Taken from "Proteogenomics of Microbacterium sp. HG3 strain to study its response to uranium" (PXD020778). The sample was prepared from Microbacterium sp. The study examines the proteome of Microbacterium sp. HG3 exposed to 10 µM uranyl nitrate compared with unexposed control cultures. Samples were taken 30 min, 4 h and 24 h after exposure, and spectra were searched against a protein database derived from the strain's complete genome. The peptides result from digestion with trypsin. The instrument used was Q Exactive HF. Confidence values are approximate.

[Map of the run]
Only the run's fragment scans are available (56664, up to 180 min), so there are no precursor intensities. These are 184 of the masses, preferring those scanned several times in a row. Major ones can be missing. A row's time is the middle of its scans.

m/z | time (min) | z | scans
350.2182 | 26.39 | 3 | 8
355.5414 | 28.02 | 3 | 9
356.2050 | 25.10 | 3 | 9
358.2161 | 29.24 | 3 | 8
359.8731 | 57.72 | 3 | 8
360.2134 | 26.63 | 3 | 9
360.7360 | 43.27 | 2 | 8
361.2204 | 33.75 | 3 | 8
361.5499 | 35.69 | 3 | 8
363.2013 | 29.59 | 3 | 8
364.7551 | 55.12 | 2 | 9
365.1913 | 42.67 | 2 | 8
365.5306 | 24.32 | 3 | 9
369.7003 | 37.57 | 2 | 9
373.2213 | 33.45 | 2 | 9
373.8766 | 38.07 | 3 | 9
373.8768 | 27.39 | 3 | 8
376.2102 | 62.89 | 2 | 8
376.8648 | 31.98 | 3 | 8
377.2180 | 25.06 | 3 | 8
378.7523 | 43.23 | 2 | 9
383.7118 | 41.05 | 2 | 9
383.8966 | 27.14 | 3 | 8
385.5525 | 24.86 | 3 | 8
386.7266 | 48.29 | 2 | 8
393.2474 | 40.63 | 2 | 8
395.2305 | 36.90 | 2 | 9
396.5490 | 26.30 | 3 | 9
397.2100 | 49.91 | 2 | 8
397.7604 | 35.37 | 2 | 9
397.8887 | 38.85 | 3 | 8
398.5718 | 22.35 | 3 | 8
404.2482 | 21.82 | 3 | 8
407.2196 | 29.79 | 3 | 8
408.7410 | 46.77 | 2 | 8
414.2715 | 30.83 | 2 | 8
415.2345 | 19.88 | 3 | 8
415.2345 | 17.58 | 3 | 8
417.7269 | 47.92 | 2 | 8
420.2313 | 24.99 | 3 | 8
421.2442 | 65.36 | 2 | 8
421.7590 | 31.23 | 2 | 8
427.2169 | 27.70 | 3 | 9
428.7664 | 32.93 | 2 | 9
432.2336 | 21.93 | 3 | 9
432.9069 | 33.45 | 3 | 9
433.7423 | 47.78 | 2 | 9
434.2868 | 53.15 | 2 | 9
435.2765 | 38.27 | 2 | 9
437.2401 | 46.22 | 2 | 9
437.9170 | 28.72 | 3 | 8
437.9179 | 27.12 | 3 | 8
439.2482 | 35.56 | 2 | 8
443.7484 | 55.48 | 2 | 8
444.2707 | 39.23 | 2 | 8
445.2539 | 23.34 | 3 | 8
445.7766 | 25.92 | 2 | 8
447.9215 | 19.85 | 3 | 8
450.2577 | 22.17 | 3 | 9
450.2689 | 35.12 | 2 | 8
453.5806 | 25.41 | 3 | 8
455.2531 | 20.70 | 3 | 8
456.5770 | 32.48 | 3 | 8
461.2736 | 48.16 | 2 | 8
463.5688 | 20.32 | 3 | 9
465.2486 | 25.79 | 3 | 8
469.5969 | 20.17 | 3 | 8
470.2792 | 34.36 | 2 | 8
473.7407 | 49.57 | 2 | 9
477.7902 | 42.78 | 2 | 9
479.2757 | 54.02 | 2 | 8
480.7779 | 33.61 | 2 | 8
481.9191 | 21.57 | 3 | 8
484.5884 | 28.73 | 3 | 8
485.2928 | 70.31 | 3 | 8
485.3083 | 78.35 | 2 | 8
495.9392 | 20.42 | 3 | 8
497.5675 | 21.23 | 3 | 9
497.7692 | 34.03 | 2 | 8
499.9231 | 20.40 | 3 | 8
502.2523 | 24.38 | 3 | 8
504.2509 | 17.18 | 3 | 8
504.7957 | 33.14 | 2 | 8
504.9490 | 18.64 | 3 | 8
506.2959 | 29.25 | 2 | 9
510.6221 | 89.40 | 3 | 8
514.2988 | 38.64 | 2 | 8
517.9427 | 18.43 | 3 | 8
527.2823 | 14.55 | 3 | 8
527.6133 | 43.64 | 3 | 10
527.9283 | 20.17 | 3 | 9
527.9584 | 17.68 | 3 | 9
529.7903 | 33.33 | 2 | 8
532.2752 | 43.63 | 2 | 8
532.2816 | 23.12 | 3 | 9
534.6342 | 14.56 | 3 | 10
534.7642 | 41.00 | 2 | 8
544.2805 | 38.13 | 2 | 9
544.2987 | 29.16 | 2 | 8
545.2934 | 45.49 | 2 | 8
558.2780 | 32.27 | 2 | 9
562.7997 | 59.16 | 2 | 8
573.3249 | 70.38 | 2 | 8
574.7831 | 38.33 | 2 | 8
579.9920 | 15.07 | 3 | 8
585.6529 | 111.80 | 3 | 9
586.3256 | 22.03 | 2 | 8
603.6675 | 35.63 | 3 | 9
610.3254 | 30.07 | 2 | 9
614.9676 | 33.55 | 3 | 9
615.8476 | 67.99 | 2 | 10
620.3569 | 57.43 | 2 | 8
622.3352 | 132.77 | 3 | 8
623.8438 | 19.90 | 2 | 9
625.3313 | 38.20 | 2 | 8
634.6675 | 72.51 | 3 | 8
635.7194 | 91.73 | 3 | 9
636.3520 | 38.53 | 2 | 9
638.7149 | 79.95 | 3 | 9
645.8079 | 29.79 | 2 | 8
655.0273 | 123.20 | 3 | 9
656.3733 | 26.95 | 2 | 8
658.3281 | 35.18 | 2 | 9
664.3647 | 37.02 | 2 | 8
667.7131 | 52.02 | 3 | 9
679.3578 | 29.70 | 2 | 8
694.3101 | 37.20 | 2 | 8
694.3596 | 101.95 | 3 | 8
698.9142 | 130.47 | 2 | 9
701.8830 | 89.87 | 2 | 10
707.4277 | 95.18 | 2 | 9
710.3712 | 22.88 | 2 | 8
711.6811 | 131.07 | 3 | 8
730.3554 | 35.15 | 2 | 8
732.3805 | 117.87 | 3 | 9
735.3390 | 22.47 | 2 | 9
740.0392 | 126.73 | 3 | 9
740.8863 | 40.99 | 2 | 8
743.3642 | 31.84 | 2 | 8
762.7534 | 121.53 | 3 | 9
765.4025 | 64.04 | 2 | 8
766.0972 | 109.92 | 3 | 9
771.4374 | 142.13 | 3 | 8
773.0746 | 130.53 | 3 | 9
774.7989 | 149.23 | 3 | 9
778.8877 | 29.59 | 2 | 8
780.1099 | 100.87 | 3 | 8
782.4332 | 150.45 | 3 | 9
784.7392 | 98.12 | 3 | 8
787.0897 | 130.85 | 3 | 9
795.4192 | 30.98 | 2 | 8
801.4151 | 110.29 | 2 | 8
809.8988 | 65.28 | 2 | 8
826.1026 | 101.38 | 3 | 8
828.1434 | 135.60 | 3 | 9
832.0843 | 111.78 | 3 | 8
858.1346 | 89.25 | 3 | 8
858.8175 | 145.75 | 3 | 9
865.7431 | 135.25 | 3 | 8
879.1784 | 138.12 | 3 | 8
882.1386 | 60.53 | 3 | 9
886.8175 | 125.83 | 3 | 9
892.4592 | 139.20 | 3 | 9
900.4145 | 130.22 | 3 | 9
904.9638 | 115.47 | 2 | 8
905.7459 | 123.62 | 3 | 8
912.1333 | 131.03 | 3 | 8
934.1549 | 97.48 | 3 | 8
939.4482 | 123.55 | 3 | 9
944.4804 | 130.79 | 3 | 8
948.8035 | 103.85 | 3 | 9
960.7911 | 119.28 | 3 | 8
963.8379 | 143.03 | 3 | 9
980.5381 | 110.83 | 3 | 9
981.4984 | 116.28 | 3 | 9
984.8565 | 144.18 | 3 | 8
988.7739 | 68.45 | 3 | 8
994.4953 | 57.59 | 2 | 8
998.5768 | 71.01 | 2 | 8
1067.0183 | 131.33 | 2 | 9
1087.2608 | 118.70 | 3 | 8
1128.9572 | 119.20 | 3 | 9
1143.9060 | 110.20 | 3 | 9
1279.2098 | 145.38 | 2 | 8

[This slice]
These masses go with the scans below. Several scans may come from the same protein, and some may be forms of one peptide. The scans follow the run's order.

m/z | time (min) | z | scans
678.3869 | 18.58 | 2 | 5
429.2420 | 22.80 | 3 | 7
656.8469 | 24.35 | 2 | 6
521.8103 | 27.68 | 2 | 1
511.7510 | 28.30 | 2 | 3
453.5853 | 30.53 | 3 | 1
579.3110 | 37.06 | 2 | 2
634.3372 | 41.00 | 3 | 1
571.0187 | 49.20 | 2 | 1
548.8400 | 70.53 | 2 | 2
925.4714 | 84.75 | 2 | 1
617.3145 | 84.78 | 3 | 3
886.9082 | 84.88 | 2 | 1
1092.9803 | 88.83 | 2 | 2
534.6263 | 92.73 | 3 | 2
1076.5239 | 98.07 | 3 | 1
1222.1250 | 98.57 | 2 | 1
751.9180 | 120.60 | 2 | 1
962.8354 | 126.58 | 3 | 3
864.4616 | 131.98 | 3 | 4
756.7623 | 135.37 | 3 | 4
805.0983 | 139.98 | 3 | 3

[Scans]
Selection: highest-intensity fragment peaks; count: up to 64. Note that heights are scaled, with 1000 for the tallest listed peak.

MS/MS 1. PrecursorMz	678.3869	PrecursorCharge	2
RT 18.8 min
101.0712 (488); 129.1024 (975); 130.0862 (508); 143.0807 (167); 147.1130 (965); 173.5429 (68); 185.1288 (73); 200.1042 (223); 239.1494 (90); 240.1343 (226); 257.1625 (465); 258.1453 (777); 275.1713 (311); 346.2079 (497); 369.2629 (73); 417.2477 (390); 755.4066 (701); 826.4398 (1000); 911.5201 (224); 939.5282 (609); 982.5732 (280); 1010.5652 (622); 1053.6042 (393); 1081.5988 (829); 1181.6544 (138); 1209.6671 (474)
Candidate: LVRAEADAIAAQK [0.99]
Interpreted peaks:
101.0712 (488) "Imm-Q"; 129.1024 (975) "y1-H2O"; 130.0862 (508) "y1-NH3"; 143.0807 (167) "AA internal"; 147.1130 (965) "y1"; 173.5429 (68) "?"; 185.1288 (73) "AI internal"; 200.1042 (223) "AQ internal"; 239.1494 (90) "?"; 240.1343 (226) "?"; 257.1625 (465) "y2-H2O"; 258.1453 (777) "y2-NH3"; 275.1713 (311) "y2"; 346.2079 (497) "y3"; 369.2629 (73) "b3"; 417.2477 (390) "y4"; 755.4066 (701) "b7"; 826.4398 (1000) "b8"; 911.5201 (224) "?"; 939.5282 (609) "b9"; 982.5732 (280) "a10"; 1010.5652 (622) "b10"; 1053.6042 (393) "a11"; 1081.5988 (829) "b11"; 1181.6544 (138) "?"; 1209.6671 (474) "b12"

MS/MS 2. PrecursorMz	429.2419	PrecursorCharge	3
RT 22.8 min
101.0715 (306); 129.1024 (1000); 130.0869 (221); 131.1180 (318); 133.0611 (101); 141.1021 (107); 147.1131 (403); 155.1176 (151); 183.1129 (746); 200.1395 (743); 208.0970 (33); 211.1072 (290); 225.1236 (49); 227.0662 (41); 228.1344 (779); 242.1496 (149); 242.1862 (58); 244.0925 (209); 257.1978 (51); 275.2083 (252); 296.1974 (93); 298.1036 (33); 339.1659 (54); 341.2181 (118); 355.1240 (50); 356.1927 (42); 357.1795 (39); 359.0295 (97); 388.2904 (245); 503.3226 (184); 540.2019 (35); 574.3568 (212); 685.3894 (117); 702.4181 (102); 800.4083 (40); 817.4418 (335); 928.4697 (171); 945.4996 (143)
Candidate: LNLQDQADLKK [0.99]
From: DsbA family protein (NMQ05_14485, A0ACD4B497, Microbacterium maritypicum)
Interpreted peaks:
101.0715 (306) "Imm-Q"; 129.1024 (1000) "y1-H2O"; 130.0869 (221) "y1-NH3"; 131.1180 (318) "?"; 133.0611 (101) "?"; 141.1021 (107) "?"; 147.1131 (403) "y1"; 155.1176 (151) "?"; 183.1129 (746) "?"; 200.1395 (743) "a2"; 208.0970 (33) "?"; 211.1072 (290) "b2-NH3"; 225.1236 (49) "?"; 227.0662 (41) "?"; 228.1344 (779) "b2"; 242.1496 (149) "LQ internal"; 242.1862 (58) "LK internal"; 244.0925 (209) "QD internal"; 257.1978 (51) "y2-H2O"; 275.2083 (252) "y2"; 296.1974 (93) "?"; 298.1036 (33) "?"; 339.1659 (54) "?"; 341.2181 (118) "b3"; 355.1240 (50) "?"; 356.1927 (42) "NLQ internal"; 357.1795 (39) "LQD internal"; 359.0295 (97) "?"; 388.2904 (245) "y3"; 503.3226 (184) "y4"; 540.2019 (35) "?"; 574.3568 (212) "y5"; 685.3894 (117) "y6-NH3"; 702.4181 (102) "y6"; 800.4083 (40) "y7-NH3"; 817.4418 (335) "y7"; 928.4697 (171) "y8-NH3"; 945.4996 (143) "y8"

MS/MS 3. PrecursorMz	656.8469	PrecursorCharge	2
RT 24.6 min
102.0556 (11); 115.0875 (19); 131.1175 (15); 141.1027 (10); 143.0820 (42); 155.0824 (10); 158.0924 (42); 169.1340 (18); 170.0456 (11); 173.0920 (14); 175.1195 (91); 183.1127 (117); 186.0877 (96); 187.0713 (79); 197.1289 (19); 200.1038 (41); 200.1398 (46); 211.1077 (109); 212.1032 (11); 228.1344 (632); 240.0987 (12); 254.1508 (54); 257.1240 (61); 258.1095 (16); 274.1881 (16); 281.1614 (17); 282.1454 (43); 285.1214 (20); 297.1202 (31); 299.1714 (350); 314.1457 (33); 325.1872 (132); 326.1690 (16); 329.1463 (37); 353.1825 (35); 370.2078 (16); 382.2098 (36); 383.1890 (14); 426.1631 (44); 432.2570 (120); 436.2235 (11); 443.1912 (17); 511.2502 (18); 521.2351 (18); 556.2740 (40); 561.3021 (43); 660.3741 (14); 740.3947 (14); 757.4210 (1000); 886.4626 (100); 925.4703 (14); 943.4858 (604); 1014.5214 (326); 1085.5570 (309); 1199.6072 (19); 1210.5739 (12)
Candidate: LNAAGEPVEGTVR [0.99]
Interpreted peaks:
102.0556 (11) "Imm-E"; 115.0875 (19) "AA-CO internal"; 131.1175 (15) "?"; 141.1027 (10) "?"; 143.0820 (42) "AA internal"; 155.0824 (10) "?"; 158.0924 (42) "y1-NH3"; 169.1340 (18) "PV-CO internal"; 170.0456 (11) "?"; 173.0920 (14) "?"; 175.1195 (91) "y1"; 183.1127 (117) "?"; 186.0877 (96) "NA internal"; 187.0713 (79) "GE internal"; 197.1289 (19) "PV internal"; 200.1038 (41) "AAG internal"; 200.1398 (46) "a2"; 211.1077 (109) "b2-NH3"; 212.1032 (11) "?"; 228.1344 (632) "b2"; 240.0987 (12) "AGE-H2O internal"; 254.1508 (54) "?"; 257.1240 (61) "NAA internal"; 258.1095 (16) "AGE internal"; 274.1881 (16) "y2"; 281.1614 (17) "b3-H2O"; 282.1454 (43) "b3-NH3"; 285.1214 (20) "?"; 297.1202 (31) "?"; 299.1714 (350) "b3"; 314.1457 (33) "NAAG internal"; 325.1872 (132) "?"; 326.1690 (16) "EPV internal"; 329.1463 (37) "AAGE internal"; 353.1825 (35) "b4-NH3"; 370.2078 (16) "b4"; 382.2098 (36) "?"; 383.1890 (14) "?"; 426.1631 (44) "?"; 432.2570 (120) "y4"; 436.2235 (11) "?"; 443.1912 (17) "?"; 511.2502 (18) "?"; 521.2351 (18) "?"; 556.2740 (40) "b6"; 561.3021 (43) "y5"; 660.3741 (14) "y6"; 740.3947 (14) "y7-NH3"; 757.4210 (1000) "y7"; 886.4626 (100) "y8"; 925.4703 (14) "y9-H2O"; 943.4858 (604) "y9"; 1014.5214 (326) "y10"; 1085.5570 (309) "y11"; 1199.6072 (19) "y12"; 1210.5739 (12) "?"

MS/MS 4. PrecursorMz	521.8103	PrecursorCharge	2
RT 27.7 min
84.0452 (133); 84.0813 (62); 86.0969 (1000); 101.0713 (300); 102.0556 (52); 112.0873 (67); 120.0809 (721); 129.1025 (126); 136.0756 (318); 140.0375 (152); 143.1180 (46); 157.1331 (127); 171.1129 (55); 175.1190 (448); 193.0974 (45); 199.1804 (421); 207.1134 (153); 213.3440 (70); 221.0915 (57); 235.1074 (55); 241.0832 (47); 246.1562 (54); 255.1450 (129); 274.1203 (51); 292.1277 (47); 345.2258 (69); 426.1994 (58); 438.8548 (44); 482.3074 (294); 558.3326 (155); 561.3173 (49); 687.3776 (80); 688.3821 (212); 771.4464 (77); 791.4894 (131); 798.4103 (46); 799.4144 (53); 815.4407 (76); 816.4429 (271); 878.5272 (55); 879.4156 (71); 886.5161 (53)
Candidate: FSGIRPLPR [0.99]
From: Glycerol-3-phosphate dehydrogenase (MLI01_07490, A0A4Y4B6K1, Microbacterium maritypicum)
Interpreted peaks:
84.0452 (133) "?"; 84.0813 (62) "?"; 86.0969 (1000) "Imm-L/I"; 101.0713 (300) "?"; 102.0556 (52) "?"; 112.0873 (67) "Imm-R-NH3"; 120.0809 (721) "Imm-F"; 129.1025 (126) "?"; 136.0756 (318) "?"; 140.0375 (152) "?"; 143.1180 (46) "GI-CO internal"; 157.1331 (127) "?"; 171.1129 (55) "GI internal"; 175.1190 (448) "y1"; 193.0974 (45) "?"; 199.1804 (421) "?"; 207.1134 (153) "a2"; 213.3440 (70) "?"; 221.0915 (57) "?"; 235.1074 (55) "b2"; 241.0832 (47) "?"; 246.1562 (54) "?"; 255.1450 (129) "y2-NH3"; 274.1203 (51) "b3-H2O"; 292.1277 (47) "b3"; 345.2258 (69) "?"; 426.1994 (58) "?"; 438.8548 (44) "?"; 482.3074 (294) "y4"; 558.3326 (155) "?"; 561.3173 (49) "b5"; 687.3776 (80) "?"; 688.3821 (212) "?"; 771.4464 (77) "b7"; 791.4894 (131) "y7-NH3"; 798.4103 (46) "?"; 799.4144 (53) "?"; 815.4407 (76) "?"; 816.4429 (271) "?"; 878.5272 (55) "y8-NH3"; 879.4156 (71) "?"; 886.5161 (53) "?"
Probable second peptide in the scan: LLQEGGVVAR [z=2] - 246.1562 [y2], 345.2258 [y3], 558.3326 [y6], 687.3776 [y7], 815.4407 [y8]

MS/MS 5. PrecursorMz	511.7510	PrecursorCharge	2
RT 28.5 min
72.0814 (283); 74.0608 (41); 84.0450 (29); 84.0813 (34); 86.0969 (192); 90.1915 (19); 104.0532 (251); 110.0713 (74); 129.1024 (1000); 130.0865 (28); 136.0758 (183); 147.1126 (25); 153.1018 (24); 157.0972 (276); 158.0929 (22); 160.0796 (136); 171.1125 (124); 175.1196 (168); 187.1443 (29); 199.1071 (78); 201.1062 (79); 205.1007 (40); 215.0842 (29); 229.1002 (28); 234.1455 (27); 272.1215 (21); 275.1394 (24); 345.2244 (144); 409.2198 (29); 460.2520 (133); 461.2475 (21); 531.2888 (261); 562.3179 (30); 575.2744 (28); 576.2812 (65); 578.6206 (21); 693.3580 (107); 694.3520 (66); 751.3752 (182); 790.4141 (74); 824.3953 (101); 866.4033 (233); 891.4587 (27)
Candidate: GVDGYADAVR [0.99]
From: Type II 3-dehydroquinate dehydratase (aroQ, A0ACD4BAY3, Microbacterium maritypicum)
Interpreted peaks:
72.0814 (283) "Imm-V"; 74.0608 (41) "?"; 84.0450 (29) "?"; 84.0813 (34) "?"; 86.0969 (192) "?"; 90.1915 (19) "?"; 104.0532 (251) "?"; 110.0713 (74) "?"; 129.1024 (1000) "a2"; 130.0865 (28) "?"; 136.0758 (183) "Imm-Y"; 147.1126 (25) "?"; 153.1018 (24) "?"; 157.0972 (276) "b2"; 158.0929 (22) "y1-NH3"; 160.0796 (136) "?"; 171.1125 (124) "AV internal"; 175.1196 (168) "y1"; 187.1443 (29) "?"; 199.1071 (78) "?"; 201.1062 (79) "?"; 205.1007 (40) "?"; 215.0842 (29) "?"; 229.1002 (28) "?"; 234.1455 (27) "?"; 272.1215 (21) "b3"; 275.1394 (24) "?"; 345.2244 (144) "y3"; 409.2198 (29) "?"; 460.2520 (133) "y4"; 461.2475 (21) "?"; 531.2888 (261) "y5"; 562.3179 (30) "?"; 575.2744 (28) "?"; 576.2812 (65) "?"; 578.6206 (21) "?"; 693.3580 (107) "?"; 694.3520 (66) "y6"; 751.3752 (182) "y7"; 790.4141 (74) "?"; 824.3953 (101) "?"; 866.4033 (233) "y8"; 891.4587 (27) "?"

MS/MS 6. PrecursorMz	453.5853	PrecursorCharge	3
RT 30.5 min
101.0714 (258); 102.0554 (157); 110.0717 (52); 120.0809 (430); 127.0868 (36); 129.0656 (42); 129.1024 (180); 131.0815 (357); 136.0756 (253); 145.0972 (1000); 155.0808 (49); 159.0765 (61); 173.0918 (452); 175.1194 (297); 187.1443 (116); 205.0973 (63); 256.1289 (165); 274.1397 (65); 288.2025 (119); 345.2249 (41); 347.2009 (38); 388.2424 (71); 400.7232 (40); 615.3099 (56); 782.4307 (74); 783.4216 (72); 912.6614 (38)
Candidate: TATATLPSLDGRR [0.90]
From: SnoaL-like domain-containing protein (MLI01_01990, A0A4Y4B549, Microbacterium maritypicum)
Interpreted peaks:
101.0714 (258) "?"; 102.0554 (157) "?"; 110.0717 (52) "?"; 120.0809 (430) "?"; 127.0868 (36) "?"; 129.0656 (42) "?"; 129.1024 (180) "?"; 131.0815 (357) "?"; 136.0756 (253) "?"; 145.0972 (1000) "a2"; 155.0808 (49) "b2-H2O"; 159.0765 (61) "?"; 173.0918 (452) "b2"; 175.1194 (297) "y1"; 187.1443 (116) "?"; 205.0973 (63) "?"; 256.1289 (165) "b3-H2O"; 274.1397 (65) "b3"; 288.2025 (119) "?"; 345.2249 (41) "?"; 347.2009 (38) "?"; 388.2424 (71) "y3"; 400.7232 (40) "y7++"; 615.3099 (56) "?"; 782.4307 (74) "y7-H2O"; 783.4216 (72) "?"; 912.6614 (38) "?"

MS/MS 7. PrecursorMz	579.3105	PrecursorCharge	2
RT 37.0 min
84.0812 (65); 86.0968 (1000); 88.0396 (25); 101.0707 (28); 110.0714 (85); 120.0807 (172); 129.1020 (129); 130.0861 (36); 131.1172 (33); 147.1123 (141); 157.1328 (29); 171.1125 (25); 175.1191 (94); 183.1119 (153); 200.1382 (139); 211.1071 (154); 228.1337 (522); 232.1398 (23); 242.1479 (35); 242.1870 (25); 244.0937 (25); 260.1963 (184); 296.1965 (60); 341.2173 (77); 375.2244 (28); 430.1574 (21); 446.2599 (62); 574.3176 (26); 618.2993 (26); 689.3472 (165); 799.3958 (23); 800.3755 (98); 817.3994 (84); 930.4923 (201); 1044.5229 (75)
Relative to scan 2, the neutral mass is about 128.10 Da lighter. Shared peaks include that scan's b2, b3 and y1. Shifted by that mass: scan 2's y3 to 260.1963 (y2 here), y4 to 375.2244 (y3 here), y5 to 446.2599 (y4 here), y6 to 574.3176 (y5 here), y7 to 689.3472 (y6 here).
Candidate: LNLQDQADLK [0.99]
From: DsbA family protein (NMQ05_14485, A0ACD4B497, Microbacterium maritypicum)
Interpreted peaks:
84.0812 (65) "Imm-K-NH3"; 86.0968 (1000) "Imm-L/I"; 88.0396 (25) "Imm-D"; 101.0707 (28) "Imm-Q"; 110.0714 (85) "?"; 120.0807 (172) "?"; 129.1020 (129) "y1-H2O"; 130.0861 (36) "y1-NH3"; 131.1172 (33) "?"; 147.1123 (141) "y1"; 157.1328 (29) "?"; 171.1125 (25) "?"; 175.1191 (94) "?"; 183.1119 (153) "?"; 200.1382 (139) "a2"; 211.1071 (154) "b2-NH3"; 228.1337 (522) "b2"; 232.1398 (23) "?"; 242.1479 (35) "LQ internal"; 242.1870 (25) "y2-H2O"; 244.0937 (25) "QD internal"; 260.1963 (184) "y2"; 296.1965 (60) "?"; 341.2173 (77) "b3"; 375.2244 (28) "y3"; 430.1574 (21) "DQAD internal"; 446.2599 (62) "y4"; 574.3176 (26) "y5"; 618.2993 (26) "?"; 689.3472 (165) "y6"; 799.3958 (23) "y7-H2O"; 800.3755 (98) "y7-NH3"; 817.3994 (84) "y7"; 930.4923 (201) "y8"; 1044.5229 (75) "y9"

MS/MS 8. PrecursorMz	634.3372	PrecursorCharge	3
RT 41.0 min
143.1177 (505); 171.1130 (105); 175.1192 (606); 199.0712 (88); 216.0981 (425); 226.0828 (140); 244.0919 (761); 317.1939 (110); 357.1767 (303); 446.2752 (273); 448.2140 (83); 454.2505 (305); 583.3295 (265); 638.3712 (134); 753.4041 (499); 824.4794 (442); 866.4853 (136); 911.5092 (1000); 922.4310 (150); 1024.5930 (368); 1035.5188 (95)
Candidate: AVQSNHEGVLIDAIHAAR [0.90]
From: Type II 3-dehydroquinate dehydratase (aroQ, A0ACD4BAY3, Microbacterium maritypicum)
Interpreted peaks:
143.1177 (505) "a2"; 171.1130 (105) "b2"; 175.1192 (606) "y1"; 199.0712 (88) "?"; 216.0981 (425) "?"; 226.0828 (140) "?"; 244.0919 (761) "?"; 317.1939 (110) "y3"; 357.1767 (303) "?"; 446.2752 (273) "?"; 448.2140 (83) "?"; 454.2505 (305) "y4"; 583.3295 (265) "?"; 638.3712 (134) "y6"; 753.4041 (499) "y7"; 824.4794 (442) "?"; 866.4853 (136) "y8"; 911.5092 (1000) "?"; 922.4310 (150) "b9"; 1024.5930 (368) "?"; 1035.5188 (95) "b10"
Probable second peptide in the scan: NELSGALHGLTR [z=2] - 244.0919 [b2], 357.1767 [b3], 446.2752 [y4], 583.3295 [y5], 824.4794 [y8], 911.5092 [y9], 1024.5930 [y10]

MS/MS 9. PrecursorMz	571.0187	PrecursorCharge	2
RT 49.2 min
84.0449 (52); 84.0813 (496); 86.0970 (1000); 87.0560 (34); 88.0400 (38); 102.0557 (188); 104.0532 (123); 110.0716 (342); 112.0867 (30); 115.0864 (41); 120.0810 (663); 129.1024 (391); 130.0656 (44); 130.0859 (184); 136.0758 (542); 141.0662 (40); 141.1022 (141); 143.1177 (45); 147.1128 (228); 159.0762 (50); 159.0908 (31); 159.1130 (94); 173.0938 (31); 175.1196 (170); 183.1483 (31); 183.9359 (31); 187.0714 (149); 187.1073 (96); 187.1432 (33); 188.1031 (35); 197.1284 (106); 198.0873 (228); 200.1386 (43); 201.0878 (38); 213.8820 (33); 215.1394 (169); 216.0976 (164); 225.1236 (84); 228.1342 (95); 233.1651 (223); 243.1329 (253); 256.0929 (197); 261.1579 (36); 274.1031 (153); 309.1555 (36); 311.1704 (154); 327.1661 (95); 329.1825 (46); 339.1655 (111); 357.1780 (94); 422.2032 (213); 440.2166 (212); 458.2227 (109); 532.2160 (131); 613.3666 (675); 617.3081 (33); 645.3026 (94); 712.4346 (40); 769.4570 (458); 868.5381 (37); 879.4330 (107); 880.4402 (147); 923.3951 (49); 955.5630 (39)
Candidate: no reliable match

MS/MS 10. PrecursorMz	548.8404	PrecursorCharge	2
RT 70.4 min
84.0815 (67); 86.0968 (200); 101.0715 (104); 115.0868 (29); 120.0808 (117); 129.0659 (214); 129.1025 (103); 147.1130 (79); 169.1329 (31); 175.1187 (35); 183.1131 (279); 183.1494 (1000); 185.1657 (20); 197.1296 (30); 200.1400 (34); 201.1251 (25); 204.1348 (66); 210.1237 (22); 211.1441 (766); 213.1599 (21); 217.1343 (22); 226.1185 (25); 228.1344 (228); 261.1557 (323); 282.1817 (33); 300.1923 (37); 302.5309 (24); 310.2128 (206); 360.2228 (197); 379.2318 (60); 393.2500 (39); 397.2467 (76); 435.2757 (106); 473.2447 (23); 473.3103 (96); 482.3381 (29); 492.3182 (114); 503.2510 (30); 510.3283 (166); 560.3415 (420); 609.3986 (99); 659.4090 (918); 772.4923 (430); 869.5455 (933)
Candidate: GAVPLVSLVGGK [0.99]
From: Glycerol-3-phosphate dehydrogenase (MLI01_07490, A0A4Y4B6K1, Microbacterium maritypicum)
Interpreted peaks:
84.0815 (67) "Imm-K-NH3"; 86.0968 (200) "Imm-L/I"; 101.0715 (104) "a2"; 115.0868 (29) "?"; 120.0808 (117) "?"; 129.0659 (214) "b2"; 129.1025 (103) "y1-H2O"; 147.1130 (79) "y1"; 169.1329 (31) "VP-CO internal"; 175.1187 (35) "?"; 183.1131 (279) "SL-H2O internal"; 183.1494 (1000) "PL-CO internal"; 185.1657 (20) "LV-CO internal"; 197.1296 (30) "VP internal"; 200.1400 (34) "a3"; 201.1251 (25) "SL internal"; 204.1348 (66) "y2"; 210.1237 (22) "b3-H2O"; 211.1441 (766) "PL internal"; 213.1599 (21) "LV internal"; 217.1343 (22) "?"; 226.1185 (25) "?"; 228.1344 (228) "b3"; 261.1557 (323) "y3"; 282.1817 (33) "LVS-H2O internal"; 300.1923 (37) "LVS internal"; 302.5309 (24) "?"; 310.2128 (206) "VPL internal"; 360.2228 (197) "y4"; 379.2318 (60) "?"; 393.2500 (39) "?"; 397.2467 (76) "PLVS internal"; 435.2757 (106) "y9++"; 473.2447 (23) "?"; 473.3103 (96) "y5"; 482.3381 (29) "?"; 492.3182 (114) "?"; 503.2510 (30) "?"; 510.3283 (166) "PLVSL internal"; 560.3415 (420) "y6"; 609.3986 (99) "PLVSLV internal"; 659.4090 (918) "y7"; 772.4923 (430) "y8"; 869.5455 (933) "y9"

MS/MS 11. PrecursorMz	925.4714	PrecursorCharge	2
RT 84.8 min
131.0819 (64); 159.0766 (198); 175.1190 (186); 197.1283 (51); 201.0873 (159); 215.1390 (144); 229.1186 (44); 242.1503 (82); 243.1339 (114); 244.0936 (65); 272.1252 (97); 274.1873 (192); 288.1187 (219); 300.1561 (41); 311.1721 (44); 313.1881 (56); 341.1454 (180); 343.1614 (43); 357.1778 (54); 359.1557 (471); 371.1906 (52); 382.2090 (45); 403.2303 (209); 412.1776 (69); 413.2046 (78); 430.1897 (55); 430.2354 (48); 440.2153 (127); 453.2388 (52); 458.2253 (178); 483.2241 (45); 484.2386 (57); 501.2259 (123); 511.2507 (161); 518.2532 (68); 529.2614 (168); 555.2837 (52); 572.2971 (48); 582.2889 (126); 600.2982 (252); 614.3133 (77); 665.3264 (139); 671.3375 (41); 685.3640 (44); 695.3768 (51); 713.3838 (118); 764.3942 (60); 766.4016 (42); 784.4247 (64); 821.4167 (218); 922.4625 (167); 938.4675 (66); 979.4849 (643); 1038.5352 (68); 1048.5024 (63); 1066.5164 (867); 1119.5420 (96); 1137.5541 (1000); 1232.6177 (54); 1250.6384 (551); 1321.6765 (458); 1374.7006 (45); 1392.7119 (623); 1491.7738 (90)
Candidate: SAEAVAALASGTGVFDEVR [0.99]
From: Dipeptidase (MLI01_10630, A0A4Y4B359, Microbacterium maritypicum)
Interpreted peaks:
131.0819 (64) "a2"; 159.0766 (198) "b2"; 175.1190 (186) "y1"; 197.1283 (51) "?"; 201.0873 (159) "AE internal"; 215.1390 (144) "?"; 229.1186 (44) "EV internal"; 242.1503 (82) "AVA internal"; 243.1339 (114) "?"; 244.0936 (65) "?"; 272.1252 (97) "AEA internal"; 274.1873 (192) "y2"; 288.1187 (219) "b3"; 300.1561 (41) "EAV internal"; 311.1721 (44) "?"; 313.1881 (56) "AVAA internal"; 341.1454 (180) "b4-H2O"; 343.1614 (43) "?"; 357.1778 (54) "?"; 359.1557 (471) "b4"; 371.1906 (52) "AEAV internal"; 382.2090 (45) "?"; 403.2303 (209) "y3"; 412.1776 (69) "?"; 413.2046 (78) "?"; 430.1897 (55) "?"; 430.2354 (48) "?"; 440.2153 (127) "b5-H2O"; 453.2388 (52) "?"; 458.2253 (178) "b5"; 483.2241 (45) "?"; 484.2386 (57) "?"; 501.2259 (123) "y4-NH3"; 511.2507 (161) "b6-H2O"; 518.2532 (68) "y4"; 529.2614 (168) "b6"; 555.2837 (52) "?"; 572.2971 (48) "?"; 582.2889 (126) "b7-H2O"; 600.2982 (252) "b7"; 614.3133 (77) "?"; 665.3264 (139) "y5"; 671.3375 (41) "?"; 685.3640 (44) "?"; 695.3768 (51) "b8-H2O"; 713.3838 (118) "b8"; 764.3942 (60) "y6"; 766.4016 (42) "?"; 784.4247 (64) "b9"; 821.4167 (218) "y7"; 922.4625 (167) "y8"; 938.4675 (66) "?"; 979.4849 (643) "y9"; 1038.5352 (68) "?"; 1048.5024 (63) "y10-H2O"; 1066.5164 (867) "y10"; 1119.5420 (96) "y11-H2O"; 1137.5541 (1000) "y11"; 1232.6177 (54) "y12-H2O"; 1250.6384 (551) "y12"; 1321.6765 (458) "y13"; 1374.7006 (45) "y14-H2O"; 1392.7119 (623) "y14"; 1491.7738 (90) "y15"

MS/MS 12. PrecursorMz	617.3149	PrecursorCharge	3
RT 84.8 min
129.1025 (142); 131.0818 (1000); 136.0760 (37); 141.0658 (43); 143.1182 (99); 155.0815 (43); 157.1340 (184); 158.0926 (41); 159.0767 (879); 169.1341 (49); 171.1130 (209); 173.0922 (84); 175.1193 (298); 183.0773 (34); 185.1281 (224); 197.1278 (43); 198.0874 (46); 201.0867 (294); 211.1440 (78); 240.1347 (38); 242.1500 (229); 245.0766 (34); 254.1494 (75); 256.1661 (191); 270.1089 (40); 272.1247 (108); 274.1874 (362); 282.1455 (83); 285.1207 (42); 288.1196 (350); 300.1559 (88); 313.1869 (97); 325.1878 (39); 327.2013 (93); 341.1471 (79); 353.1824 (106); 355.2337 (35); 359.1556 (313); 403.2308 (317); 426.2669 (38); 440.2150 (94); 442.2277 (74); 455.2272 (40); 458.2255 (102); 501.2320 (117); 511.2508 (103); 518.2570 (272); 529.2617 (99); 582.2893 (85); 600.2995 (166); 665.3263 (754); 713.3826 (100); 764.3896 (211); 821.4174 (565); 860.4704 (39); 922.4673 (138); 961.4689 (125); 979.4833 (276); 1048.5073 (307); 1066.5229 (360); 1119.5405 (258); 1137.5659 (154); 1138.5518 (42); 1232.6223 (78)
Same neutral mass as scan 11, in a different charge state and at about the same time. The peaks in common include that scan's y4, y5, y6, y7, y8, y9, y10 and y11.
Candidate: SAEAVAALASGTGVFDEVR [0.99]
From: Dipeptidase (MLI01_10630, A0A4Y4B359, Microbacterium maritypicum)
Interpreted peaks:
129.1025 (142) "?"; 131.0818 (1000) "a2"; 136.0760 (37) "?"; 141.0658 (43) "b2-H2O"; 143.1182 (99) "AV-CO internal"; 155.0815 (43) "?"; 157.1340 (184) "AL-CO internal"; 158.0926 (41) "y1-NH3"; 159.0767 (879) "b2"; 169.1341 (49) "?"; 171.1130 (209) "AV internal"; 173.0922 (84) "AE-CO internal"; 175.1193 (298) "y1"; 183.0773 (34) "AE-H2O internal"; 185.1281 (224) "AL internal"; 197.1278 (43) "?"; 198.0874 (46) "?"; 201.0867 (294) "AE internal"; 211.1440 (78) "?"; 240.1347 (38) "?"; 242.1500 (229) "AVA internal"; 245.0766 (34) "DE internal"; 254.1494 (75) "?"; 256.1661 (191) "AAL internal"; 270.1089 (40) "b3-H2O"; 272.1247 (108) "AEA internal"; 274.1874 (362) "y2"; 282.1455 (83) "EAV-H2O internal"; 285.1207 (42) "?"; 288.1196 (350) "b3"; 300.1559 (88) "EAV internal"; 313.1869 (97) "AVAA internal"; 325.1878 (39) "?"; 327.2013 (93) "AALA internal"; 341.1471 (79) "b4-H2O"; 353.1824 (106) "?"; 355.2337 (35) "VAAL internal"; 359.1556 (313) "b4"; 403.2308 (317) "y3"; 426.2669 (38) "?"; 440.2150 (94) "b5-H2O"; 442.2277 (74) "?"; 455.2272 (40) "?"; 458.2255 (102) "b5"; 501.2320 (117) "y4-NH3"; 511.2508 (103) "b6-H2O"; 518.2570 (272) "y4"; 529.2617 (99) "b6"; 582.2893 (85) "b7-H2O"; 600.2995 (166) "b7"; 665.3263 (754) "y5"; 713.3826 (100) "b8"; 764.3896 (211) "y6"; 821.4174 (565) "y7"; 860.4704 (39) "?"; 922.4673 (138) "y8"; 961.4689 (125) "y9-H2O"; 979.4833 (276) "y9"; 1048.5073 (307) "y10-H2O"; 1066.5229 (360) "y10"; 1119.5405 (258) "y11-H2O"; 1137.5659 (154) "y11"; 1138.5518 (42) "?"; 1232.6223 (78) "y12-H2O"

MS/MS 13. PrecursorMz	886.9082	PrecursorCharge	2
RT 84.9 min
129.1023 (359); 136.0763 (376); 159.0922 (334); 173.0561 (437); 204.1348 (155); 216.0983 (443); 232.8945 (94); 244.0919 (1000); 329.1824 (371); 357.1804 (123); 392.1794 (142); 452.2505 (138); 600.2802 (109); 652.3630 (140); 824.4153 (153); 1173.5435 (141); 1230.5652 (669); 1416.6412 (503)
Candidate: DGAIWGGYEGDTVTFGK [0.99]
From: SnoaL-like domain-containing protein (MLI01_01990, A0A4Y4B549, Microbacterium maritypicum)
Interpreted peaks:
129.1023 (359) "y1-H2O"; 136.0763 (376) "Imm-Y"; 159.0922 (334) "Imm-W"; 173.0561 (437) "b2"; 204.1348 (155) "y2"; 216.0983 (443) "a3"; 232.8945 (94) "?"; 244.0919 (1000) "b3"; 329.1824 (371) "a4"; 357.1804 (123) "b4"; 392.1794 (142) "?"; 452.2505 (138) "y4"; 600.2802 (109) "b6"; 652.3630 (140) "y6"; 824.4153 (153) "y8"; 1173.5435 (141) "y11"; 1230.5652 (669) "y12"; 1416.6412 (503) "y13"

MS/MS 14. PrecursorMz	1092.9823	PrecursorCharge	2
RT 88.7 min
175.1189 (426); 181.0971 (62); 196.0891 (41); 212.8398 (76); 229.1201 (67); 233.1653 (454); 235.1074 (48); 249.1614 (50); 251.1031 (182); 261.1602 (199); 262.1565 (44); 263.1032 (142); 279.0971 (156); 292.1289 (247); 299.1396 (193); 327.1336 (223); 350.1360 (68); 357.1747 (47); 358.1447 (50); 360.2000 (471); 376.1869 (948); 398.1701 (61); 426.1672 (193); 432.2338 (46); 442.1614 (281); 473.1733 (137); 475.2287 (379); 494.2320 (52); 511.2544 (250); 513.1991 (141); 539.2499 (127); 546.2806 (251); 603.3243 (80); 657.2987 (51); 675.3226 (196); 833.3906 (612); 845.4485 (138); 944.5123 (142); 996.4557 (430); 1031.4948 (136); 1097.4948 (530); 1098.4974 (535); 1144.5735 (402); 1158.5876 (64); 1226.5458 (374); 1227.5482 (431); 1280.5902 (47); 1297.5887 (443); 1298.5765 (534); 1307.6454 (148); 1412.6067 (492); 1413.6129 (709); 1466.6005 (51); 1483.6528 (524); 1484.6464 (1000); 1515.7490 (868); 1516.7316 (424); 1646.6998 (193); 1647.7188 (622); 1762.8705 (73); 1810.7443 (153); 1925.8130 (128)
Candidate: LFDYYADAETYGTENAWR [0.99]
Interpreted peaks:
175.1189 (426) "y1"; 181.0971 (62) "?"; 196.0891 (41) "?"; 212.8398 (76) "?"; 229.1201 (67) "?"; 233.1653 (454) "a2"; 235.1074 (48) "?"; 249.1614 (50) "?"; 251.1031 (182) "?"; 261.1602 (199) "b2"; 262.1565 (44) "?"; 263.1032 (142) "?"; 279.0971 (156) "?"; 292.1289 (247) "?"; 299.1396 (193) "?"; 327.1336 (223) "?"; 350.1360 (68) "YAD internal"; 357.1747 (47) "?"; 358.1447 (50) "?"; 360.2000 (471) "?"; 376.1869 (948) "b3"; 398.1701 (61) "YYA internal"; 426.1672 (193) "FDY internal"; 432.2338 (46) "y3"; 442.1614 (281) "DYY internal"; 473.1733 (137) "?"; 475.2287 (379) "?"; 494.2320 (52) "?"; 511.2544 (250) "a4"; 513.1991 (141) "DYYA internal"; 539.2499 (127) "b4"; 546.2806 (251) "y4"; 603.3243 (80) "?"; 657.2987 (51) "?"; 675.3226 (196) "y5"; 833.3906 (612) "y7"; 845.4485 (138) "?"; 944.5123 (142) "?"; 996.4557 (430) "y8"; 1031.4948 (136) "?"; 1097.4948 (530) "y9"; 1098.4974 (535) "y9 13C"; 1144.5735 (402) "?"; 1158.5876 (64) "?"; 1226.5458 (374) "y10"; 1227.5482 (431) "y10 13C"; 1280.5902 (47) "?"; 1297.5887 (443) "y11"; 1298.5765 (534) "?"; 1307.6454 (148) "?"; 1412.6067 (492) "y12"; 1413.6129 (709) "y12 13C"; 1466.6005 (51) "?"; 1483.6528 (524) "y13"; 1484.6464 (1000) "?"; 1515.7490 (868) "?"; 1516.7316 (424) "?"; 1646.6998 (193) "y14"; 1647.7188 (622) "?"; 1762.8705 (73) "?"; 1810.7443 (153) "?"; 1925.8130 (128) "?"

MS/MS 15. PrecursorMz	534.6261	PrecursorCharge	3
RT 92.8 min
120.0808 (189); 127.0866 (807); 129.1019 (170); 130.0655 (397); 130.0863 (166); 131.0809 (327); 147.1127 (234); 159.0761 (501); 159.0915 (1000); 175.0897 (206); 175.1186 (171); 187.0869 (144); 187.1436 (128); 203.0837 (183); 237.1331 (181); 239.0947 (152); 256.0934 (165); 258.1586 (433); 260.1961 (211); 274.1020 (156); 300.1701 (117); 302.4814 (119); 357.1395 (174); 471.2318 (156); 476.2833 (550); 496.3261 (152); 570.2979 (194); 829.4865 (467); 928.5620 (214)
Candidate: TGDTIWVSFVHVLK [0.99]
From: SnoaL-like domain-containing protein (MLI01_01990, A0A4Y4B549, Microbacterium maritypicum)
Interpreted peaks:
120.0808 (189) "Imm-F"; 127.0866 (807) "?"; 129.1019 (170) "y1-H2O"; 130.0655 (397) "?"; 130.0863 (166) "y1-NH3"; 131.0809 (327) "a2"; 147.1127 (234) "y1"; 159.0761 (501) "b2"; 159.0915 (1000) "Imm-W"; 175.0897 (206) "?"; 175.1186 (171) "?"; 187.0869 (144) "?"; 187.1436 (128) "?"; 203.0837 (183) "?"; 237.1331 (181) "VH internal"; 239.0947 (152) "?"; 256.0934 (165) "b3-H2O"; 258.1586 (433) "?"; 260.1961 (211) "y2"; 274.1020 (156) "b3"; 300.1701 (117) "IW internal"; 302.4814 (119) "?"; 357.1395 (174) "b4-H2O"; 471.2318 (156) "SFVH internal"; 476.2833 (550) "?"; 496.3261 (152) "y4"; 570.2979 (194) "?"; 829.4865 (467) "y7"; 928.5620 (214) "y8"

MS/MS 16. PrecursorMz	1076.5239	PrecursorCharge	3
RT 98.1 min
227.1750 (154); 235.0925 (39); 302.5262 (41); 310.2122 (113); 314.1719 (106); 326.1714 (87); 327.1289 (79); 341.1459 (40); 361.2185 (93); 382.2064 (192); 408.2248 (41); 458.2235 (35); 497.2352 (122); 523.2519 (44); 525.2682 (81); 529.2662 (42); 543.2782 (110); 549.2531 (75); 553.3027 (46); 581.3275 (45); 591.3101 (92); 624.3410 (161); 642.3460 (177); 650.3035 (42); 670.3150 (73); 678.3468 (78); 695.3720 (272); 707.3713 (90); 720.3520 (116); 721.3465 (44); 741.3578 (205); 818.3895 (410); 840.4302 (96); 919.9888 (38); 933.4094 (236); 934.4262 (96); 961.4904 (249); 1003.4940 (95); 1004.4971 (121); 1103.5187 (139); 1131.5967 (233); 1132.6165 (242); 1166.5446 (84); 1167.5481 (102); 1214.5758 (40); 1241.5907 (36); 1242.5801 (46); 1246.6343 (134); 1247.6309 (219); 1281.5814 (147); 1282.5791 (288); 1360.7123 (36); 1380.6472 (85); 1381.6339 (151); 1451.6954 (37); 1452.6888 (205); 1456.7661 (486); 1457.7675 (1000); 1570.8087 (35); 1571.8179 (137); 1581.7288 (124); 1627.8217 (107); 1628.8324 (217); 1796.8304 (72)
Candidate: LAEGTAVPVITVGIDTDDDIQ[Deamidated]GIDPATKEGSE [0.50] / LAEGTAVPVITVGIDTDDDIQGIDPATKEGSE at M+1 [0.40]
A deamidated peptide is hard to tell from a heavier isotope of the unmodified one.
Interpreted peaks (best match):
227.1750 (154) "?"; 235.0925 (39) "y2"; 302.5262 (41) "?"; 310.2122 (113) "?"; 314.1719 (106) "b3"; 326.1714 (87) "?"; 327.1289 (79) "?"; 341.1459 (40) "?"; 361.2185 (93) "?"; 382.2064 (192) "?"; 408.2248 (41) "?"; 458.2235 (35) "?"; 497.2352 (122) "?"; 523.2519 (44) "?"; 525.2682 (81) "b6-H2O"; 529.2662 (42) "?"; 543.2782 (110) "b6"; 549.2531 (75) "y5"; 553.3027 (46) "?"; 581.3275 (45) "?"; 591.3101 (92) "?"; 624.3410 (161) "b7-H2O"; 642.3460 (177) "b7"; 650.3035 (42) "y6"; 670.3150 (73) "?"; 678.3468 (78) "?"; 695.3720 (272) "?"; 707.3713 (90) "?"; 720.3520 (116) "?"; 721.3465 (44) "?"; 741.3578 (205) "?"; 818.3895 (410) "y8"; 840.4302 (96) "?"; 919.9888 (38) "?"; 933.4094 (236) "y9"; 934.4262 (96) "?"; 961.4904 (249) "?"; 1003.4940 (95) "?"; 1004.4971 (121) "?"; 1103.5187 (139) "y11"; 1131.5967 (233) "?"; 1132.6165 (242) "?"; 1166.5446 (84) "?"; 1167.5481 (102) "?"; 1214.5758 (40) "?"; 1241.5907 (36) "?"; 1242.5801 (46) "?"; 1246.6343 (134) "?"; 1247.6309 (219) "?"; 1281.5814 (147) "?"; 1282.5791 (288) "?"; 1360.7123 (36) "?"; 1380.6472 (85) "?"; 1381.6339 (151) "?"; 1451.6954 (37) "?"; 1452.6888 (205) "?"; 1456.7661 (486) "?"; 1457.7675 (1000) "?"; 1570.8087 (35) "?"; 1571.8179 (137) "?"; 1581.7288 (124) "?"; 1627.8217 (107) "?"; 1628.8324 (217) "?"; 1796.8304 (72) "?"

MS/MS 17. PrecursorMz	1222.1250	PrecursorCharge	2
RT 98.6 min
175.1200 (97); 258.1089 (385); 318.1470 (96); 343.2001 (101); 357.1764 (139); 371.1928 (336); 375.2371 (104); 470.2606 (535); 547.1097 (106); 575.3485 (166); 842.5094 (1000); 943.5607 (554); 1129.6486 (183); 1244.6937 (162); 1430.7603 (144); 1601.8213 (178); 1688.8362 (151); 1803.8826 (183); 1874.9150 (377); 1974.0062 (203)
Candidate: ADAIVVADSGNWDSVTPGLTVSLR [0.99]
From: Dipeptidase (MLI01_10630, A0A4Y4B359, Microbacterium maritypicum)
Interpreted peaks:
175.1200 (97) "y1"; 258.1089 (385) "b3"; 318.1470 (96) "?"; 343.2001 (101) "a4"; 357.1764 (139) "?"; 371.1928 (336) "b4"; 375.2371 (104) "y3"; 470.2606 (535) "b5"; 547.1097 (106) "?"; 575.3485 (166) "y5"; 842.5094 (1000) "y8"; 943.5607 (554) "y9"; 1129.6486 (183) "y11"; 1244.6937 (162) "y12"; 1430.7603 (144) "y13"; 1601.8213 (178) "y15"; 1688.8362 (151) "y16"; 1803.8826 (183) "y17"; 1874.9150 (377) "y18"; 1974.0062 (203) "y19"

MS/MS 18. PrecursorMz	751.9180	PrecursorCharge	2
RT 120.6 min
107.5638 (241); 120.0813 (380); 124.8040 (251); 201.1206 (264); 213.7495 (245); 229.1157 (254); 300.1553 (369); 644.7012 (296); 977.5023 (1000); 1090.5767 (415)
Candidate: EVALIESAMSALLR [0.90]
From: MerR family transcriptional regulator (NMQ05_07065, A0ACD4B9T0, Microbacterium maritypicum)
Interpreted peaks:
107.5638 (241) "?"; 120.0813 (380) "?"; 124.8040 (251) "?"; 201.1206 (264) "a2"; 213.7495 (245) "?"; 229.1157 (254) "b2"; 300.1553 (369) "b3"; 644.7012 (296) "?"; 977.5023 (1000) "y9"; 1090.5767 (415) "y10"

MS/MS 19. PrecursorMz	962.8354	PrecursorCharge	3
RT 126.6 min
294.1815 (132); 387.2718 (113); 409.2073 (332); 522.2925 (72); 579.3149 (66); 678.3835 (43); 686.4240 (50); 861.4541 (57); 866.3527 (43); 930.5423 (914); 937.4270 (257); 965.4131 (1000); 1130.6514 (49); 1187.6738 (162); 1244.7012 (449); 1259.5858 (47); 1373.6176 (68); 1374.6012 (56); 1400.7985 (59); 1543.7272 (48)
Candidate: DAMRDGYGVPPVDLGVGGSIPFIADLVR [0.90]
From: Dipeptidase (MLI01_10630, A0A4Y4B359, Microbacterium maritypicum)
Interpreted peaks:
294.1815 (132) "VPP internal"; 387.2718 (113) "y3"; 409.2073 (332) "PPVD internal"; 522.2925 (72) "PPVDL internal"; 579.3149 (66) "PPVDLG internal"; 678.3835 (43) "?"; 686.4240 (50) "y6"; 861.4541 (57) "?"; 866.3527 (43) "b8"; 930.5423 (914) "y8"; 937.4270 (257) "a9"; 965.4131 (1000) "b9"; 1130.6514 (49) "y10"; 1187.6738 (162) "y11"; 1244.7012 (449) "y12"; 1259.5858 (47) "?"; 1373.6176 (68) "b13"; 1374.6012 (56) "?"; 1400.7985 (59) "y14"; 1543.7272 (48) "b15"

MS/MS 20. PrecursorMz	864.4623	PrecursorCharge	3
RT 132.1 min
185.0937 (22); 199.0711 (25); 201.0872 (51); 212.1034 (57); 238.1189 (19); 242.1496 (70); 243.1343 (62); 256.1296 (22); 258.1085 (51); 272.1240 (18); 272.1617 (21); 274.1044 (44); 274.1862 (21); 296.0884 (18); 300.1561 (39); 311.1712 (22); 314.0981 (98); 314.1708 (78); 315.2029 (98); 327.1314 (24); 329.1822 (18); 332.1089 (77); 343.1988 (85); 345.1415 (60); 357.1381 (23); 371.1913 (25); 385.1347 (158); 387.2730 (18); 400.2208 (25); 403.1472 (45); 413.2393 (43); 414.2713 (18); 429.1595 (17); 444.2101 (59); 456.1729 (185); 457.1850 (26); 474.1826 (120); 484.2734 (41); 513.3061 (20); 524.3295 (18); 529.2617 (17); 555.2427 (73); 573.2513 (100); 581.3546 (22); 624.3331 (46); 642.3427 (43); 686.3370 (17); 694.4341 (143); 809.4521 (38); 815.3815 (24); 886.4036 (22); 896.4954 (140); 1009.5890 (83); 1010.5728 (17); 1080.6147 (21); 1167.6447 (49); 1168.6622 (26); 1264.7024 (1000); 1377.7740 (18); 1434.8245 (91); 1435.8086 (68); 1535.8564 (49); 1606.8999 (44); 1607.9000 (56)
Candidate: ESDAAVLEAVATGIPSALSDLGHLVR [0.99]
From: Dipeptidase (MLI01_10630, A0A4Y4B359, Microbacterium maritypicum)
Interpreted peaks:
185.0937 (22) "PS internal"; 199.0711 (25) "b2-H2O"; 201.0872 (51) "EA internal"; 212.1034 (57) "?"; 238.1189 (19) "PSA-H2O internal"; 242.1496 (70) "AAV internal"; 243.1343 (62) "LE internal"; 256.1296 (22) "PSA internal"; 258.1085 (51) "DAA internal"; 272.1240 (18) "?"; 272.1617 (21) "VAT internal"; 274.1044 (44) "SDA internal"; 274.1862 (21) "y2"; 296.0884 (18) "?"; 300.1561 (39) "EAV internal"; 311.1712 (22) "?"; 314.0981 (98) "b3-H2O"; 314.1708 (78) "LEA internal"; 315.2029 (98) "?"; 327.1314 (24) "?"; 329.1822 (18) "VATG internal"; 332.1089 (77) "b3"; 343.1988 (85) "AVAT internal"; 345.1415 (60) "SDAA internal"; 357.1381 (23) "?"; 371.1913 (25) "EAVA internal"; 385.1347 (158) "b4-H2O"; 387.2730 (18) "y3"; 400.2208 (25) "?"; 403.1472 (45) "b4"; 413.2393 (43) "AVLE internal"; 414.2713 (18) "?"; 429.1595 (17) "?"; 444.2101 (59) "?"; 456.1729 (185) "b5-H2O"; 457.1850 (26) "?"; 474.1826 (120) "b5"; 484.2734 (41) "?"; 513.3061 (20) "?"; 524.3295 (18) "y4"; 529.2617 (17) "?"; 555.2427 (73) "b6-H2O"; 573.2513 (100) "b6"; 581.3546 (22) "y5"; 624.3331 (46) "y12-NH3++"; 642.3427 (43) "?"; 686.3370 (17) "b7"; 694.4341 (143) "y6"; 809.4521 (38) "y7"; 815.3815 (24) "b8"; 886.4036 (22) "b9"; 896.4954 (140) "y8"; 1009.5890 (83) "y9"; 1010.5728 (17) "?"; 1080.6147 (21) "y10"; 1167.6447 (49) "y11"; 1168.6622 (26) "?"; 1264.7024 (1000) "y12"; 1377.7740 (18) "y13"; 1434.8245 (91) "y14"; 1435.8086 (68) "?"; 1535.8564 (49) "y15"; 1606.8999 (44) "y16"; 1607.9000 (56) "y16 13C"

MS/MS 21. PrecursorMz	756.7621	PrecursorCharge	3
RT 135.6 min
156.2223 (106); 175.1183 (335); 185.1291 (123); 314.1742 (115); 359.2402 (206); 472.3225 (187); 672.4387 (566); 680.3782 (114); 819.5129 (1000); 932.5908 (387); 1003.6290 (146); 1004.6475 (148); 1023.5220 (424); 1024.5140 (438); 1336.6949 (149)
Candidate: ASTGHLLGGTGALEAIFSLLALR [0.90]
Interpreted peaks:
156.2223 (106) "?"; 175.1183 (335) "y1"; 185.1291 (123) "AL internal"; 314.1742 (115) "?"; 359.2402 (206) "y3"; 472.3225 (187) "y4"; 672.4387 (566) "y6"; 680.3782 (114) "b7"; 819.5129 (1000) "y7"; 932.5908 (387) "y8"; 1003.6290 (146) "y9"; 1004.6475 (148) "?"; 1023.5220 (424) "b12"; 1024.5140 (438) "?"; 1336.6949 (149) "b15"

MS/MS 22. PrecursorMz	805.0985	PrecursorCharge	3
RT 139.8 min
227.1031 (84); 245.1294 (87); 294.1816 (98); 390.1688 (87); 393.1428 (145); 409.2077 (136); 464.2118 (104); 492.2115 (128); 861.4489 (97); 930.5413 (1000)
Compared with scan 19, this peptide measures about 473.21 Da lighter. The peaks in common include that scan's y8. Moved by the same mass: scan 19's b8 to 393.1428 (b4 here), b9 to 492.2115 (b5 here).
Candidate: DGYGVPPVDLGVGGSIPFIADLVR [0.60]
From: Dipeptidase (MLI01_10630, A0A4Y4B359, Microbacterium maritypicum), if the peptide is right
Interpreted peaks:
227.1031 (84) "?"; 245.1294 (87) "PF internal"; 294.1816 (98) "VPP internal"; 390.1688 (87) "?"; 393.1428 (145) "b4"; 409.2077 (136) "PPVD internal"; 464.2118 (104) "a5"; 492.2115 (128) "b5"; 861.4489 (97) "?"; 930.5413 (1000) "y8"

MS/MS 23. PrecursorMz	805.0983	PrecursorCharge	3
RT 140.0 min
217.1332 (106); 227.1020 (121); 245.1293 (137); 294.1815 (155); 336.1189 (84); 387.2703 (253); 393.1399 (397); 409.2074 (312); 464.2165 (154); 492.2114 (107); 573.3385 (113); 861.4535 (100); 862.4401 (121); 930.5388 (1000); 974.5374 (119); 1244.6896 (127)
Compared with scan 19, the neutral mass is about 473.21 Da lighter. Recurring here: that scan's y3, y8 and y12. Moved by the same mass: scan 19's b8 to 393.1399 (b4 here), b9 to 492.2114 (b5 here).
Candidate: DGYGVPPVDLGVGGSIPFIADLVR [0.90]
From: Dipeptidase (MLI01_10630, A0A4Y4B359, Microbacterium maritypicum)
Interpreted peaks:
217.1332 (106) "PF-CO internal"; 227.1020 (121) "?"; 245.1293 (137) "PF internal"; 294.1815 (155) "VPP internal"; 336.1189 (84) "b3"; 387.2703 (253) "y3"; 393.1399 (397) "b4"; 409.2074 (312) "PPVD internal"; 464.2165 (154) "a5"; 492.2114 (107) "b5"; 573.3385 (113) "y5"; 861.4535 (100) "?"; 862.4401 (121) "?"; 930.5388 (1000) "y8"; 974.5374 (119) "?"; 1244.6896 (127) "y12"

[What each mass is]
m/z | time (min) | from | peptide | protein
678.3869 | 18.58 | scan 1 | LVRAEADAIAAQK | -
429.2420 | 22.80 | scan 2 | LNLQDQADLKK | DsbA family protein (A0ACD4B497)
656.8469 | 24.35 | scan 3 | LNAAGEPVEGTVR | -
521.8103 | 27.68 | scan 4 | FSGIRPLPR | Glycerol-3-phosphate dehydrogenase (A0A4Y4B6K1)
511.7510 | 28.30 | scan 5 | GVDGYADAVR | aroQ
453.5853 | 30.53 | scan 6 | TATATLPSLDGRR | SnoaL-like domain-containing protein (A0A4Y4B549)
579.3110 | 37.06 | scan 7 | LNLQDQADLK | DsbA family protein (A0ACD4B497)
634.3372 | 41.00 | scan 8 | AVQSNHEGVLIDAIHAAR | aroQ
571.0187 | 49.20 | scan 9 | not assigned | -
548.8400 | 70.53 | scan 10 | GAVPLVSLVGGK | Glycerol-3-phosphate dehydrogenase (A0A4Y4B6K1)
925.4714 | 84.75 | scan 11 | SAEAVAALASGTGVFDEVR | Dipeptidase (A0A4Y4B359)
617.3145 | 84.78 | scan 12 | SAEAVAALASGTGVFDEVR | Dipeptidase (A0A4Y4B359)
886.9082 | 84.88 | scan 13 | DGAIWGGYEGDTVTFGK | SnoaL-like domain-containing protein (A0A4Y4B549)
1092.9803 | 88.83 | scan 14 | LFDYYADAETYGTENAWR | -
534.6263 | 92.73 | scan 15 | TGDTIWVSFVHVLK | SnoaL-like domain-containing protein (A0A4Y4B549)
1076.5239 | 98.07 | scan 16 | LAEGTAVPVITVGIDTDDDIQ[Deamidated]GIDPATKEGSE (uncertain) | -
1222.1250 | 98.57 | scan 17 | ADAIVVADSGNWDSVTPGLTVSLR | Dipeptidase (A0A4Y4B359)
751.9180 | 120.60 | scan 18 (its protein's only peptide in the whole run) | EVALIESAMSALLR | MerR family transcriptional regulator (A0ACD4B9T0) (rests on one peptide)
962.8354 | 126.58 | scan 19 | DAMRDGYGVPPVDLGVGGSIPFIADLVR | Dipeptidase (A0A4Y4B359)
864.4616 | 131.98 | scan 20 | ESDAAVLEAVATGIPSALSDLGHLVR | Dipeptidase (A0A4Y4B359)
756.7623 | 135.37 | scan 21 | ASTGHLLGGTGALEAIFSLLALR | -
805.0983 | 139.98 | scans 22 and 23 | DGYGVPPVDLGVGGSIPFIADLVR | Dipeptidase (A0A4Y4B359)

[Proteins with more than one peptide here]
- Scans 2 and 7: 2 peptides of DsbA family protein (NMQ05_14485, A0ACD4B497, Microbacterium maritypicum). These scans cover residues 206-216 of its 222 residues.
- Scans 4 and 10: 2 peptides of Glycerol-3-phosphate dehydrogenase (MLI01_07490, A0A4Y4B6K1, Microbacterium maritypicum). These scans cover residues 357-365 and 386-397 of its 569 residues.
- Scans 5 and 8: 2 peptides of Type II 3-dehydroquinate dehydratase (aroQ, A0ACD4BAY3, Microbacterium maritypicum). These scans cover residues 49-66 and 129-138 of its 145 residues.
- Scans 6, 13 and 15: 3 peptides of SnoaL-like domain-containing protein (MLI01_01990, A0A4Y4B549, Microbacterium maritypicum). These scans cover residues 11-23, 48-64 and 70-83 of its 127 residues.
- Scans 11, 12, 17, 19, 20 and 23: 5 peptides of Dipeptidase (MLI01_10630, A0A4Y4B359, Microbacterium maritypicum). These scans cover residues 27-52, 69-87, 210-233 and 408-435 of its 485 residues. Scan 22 may belong here too.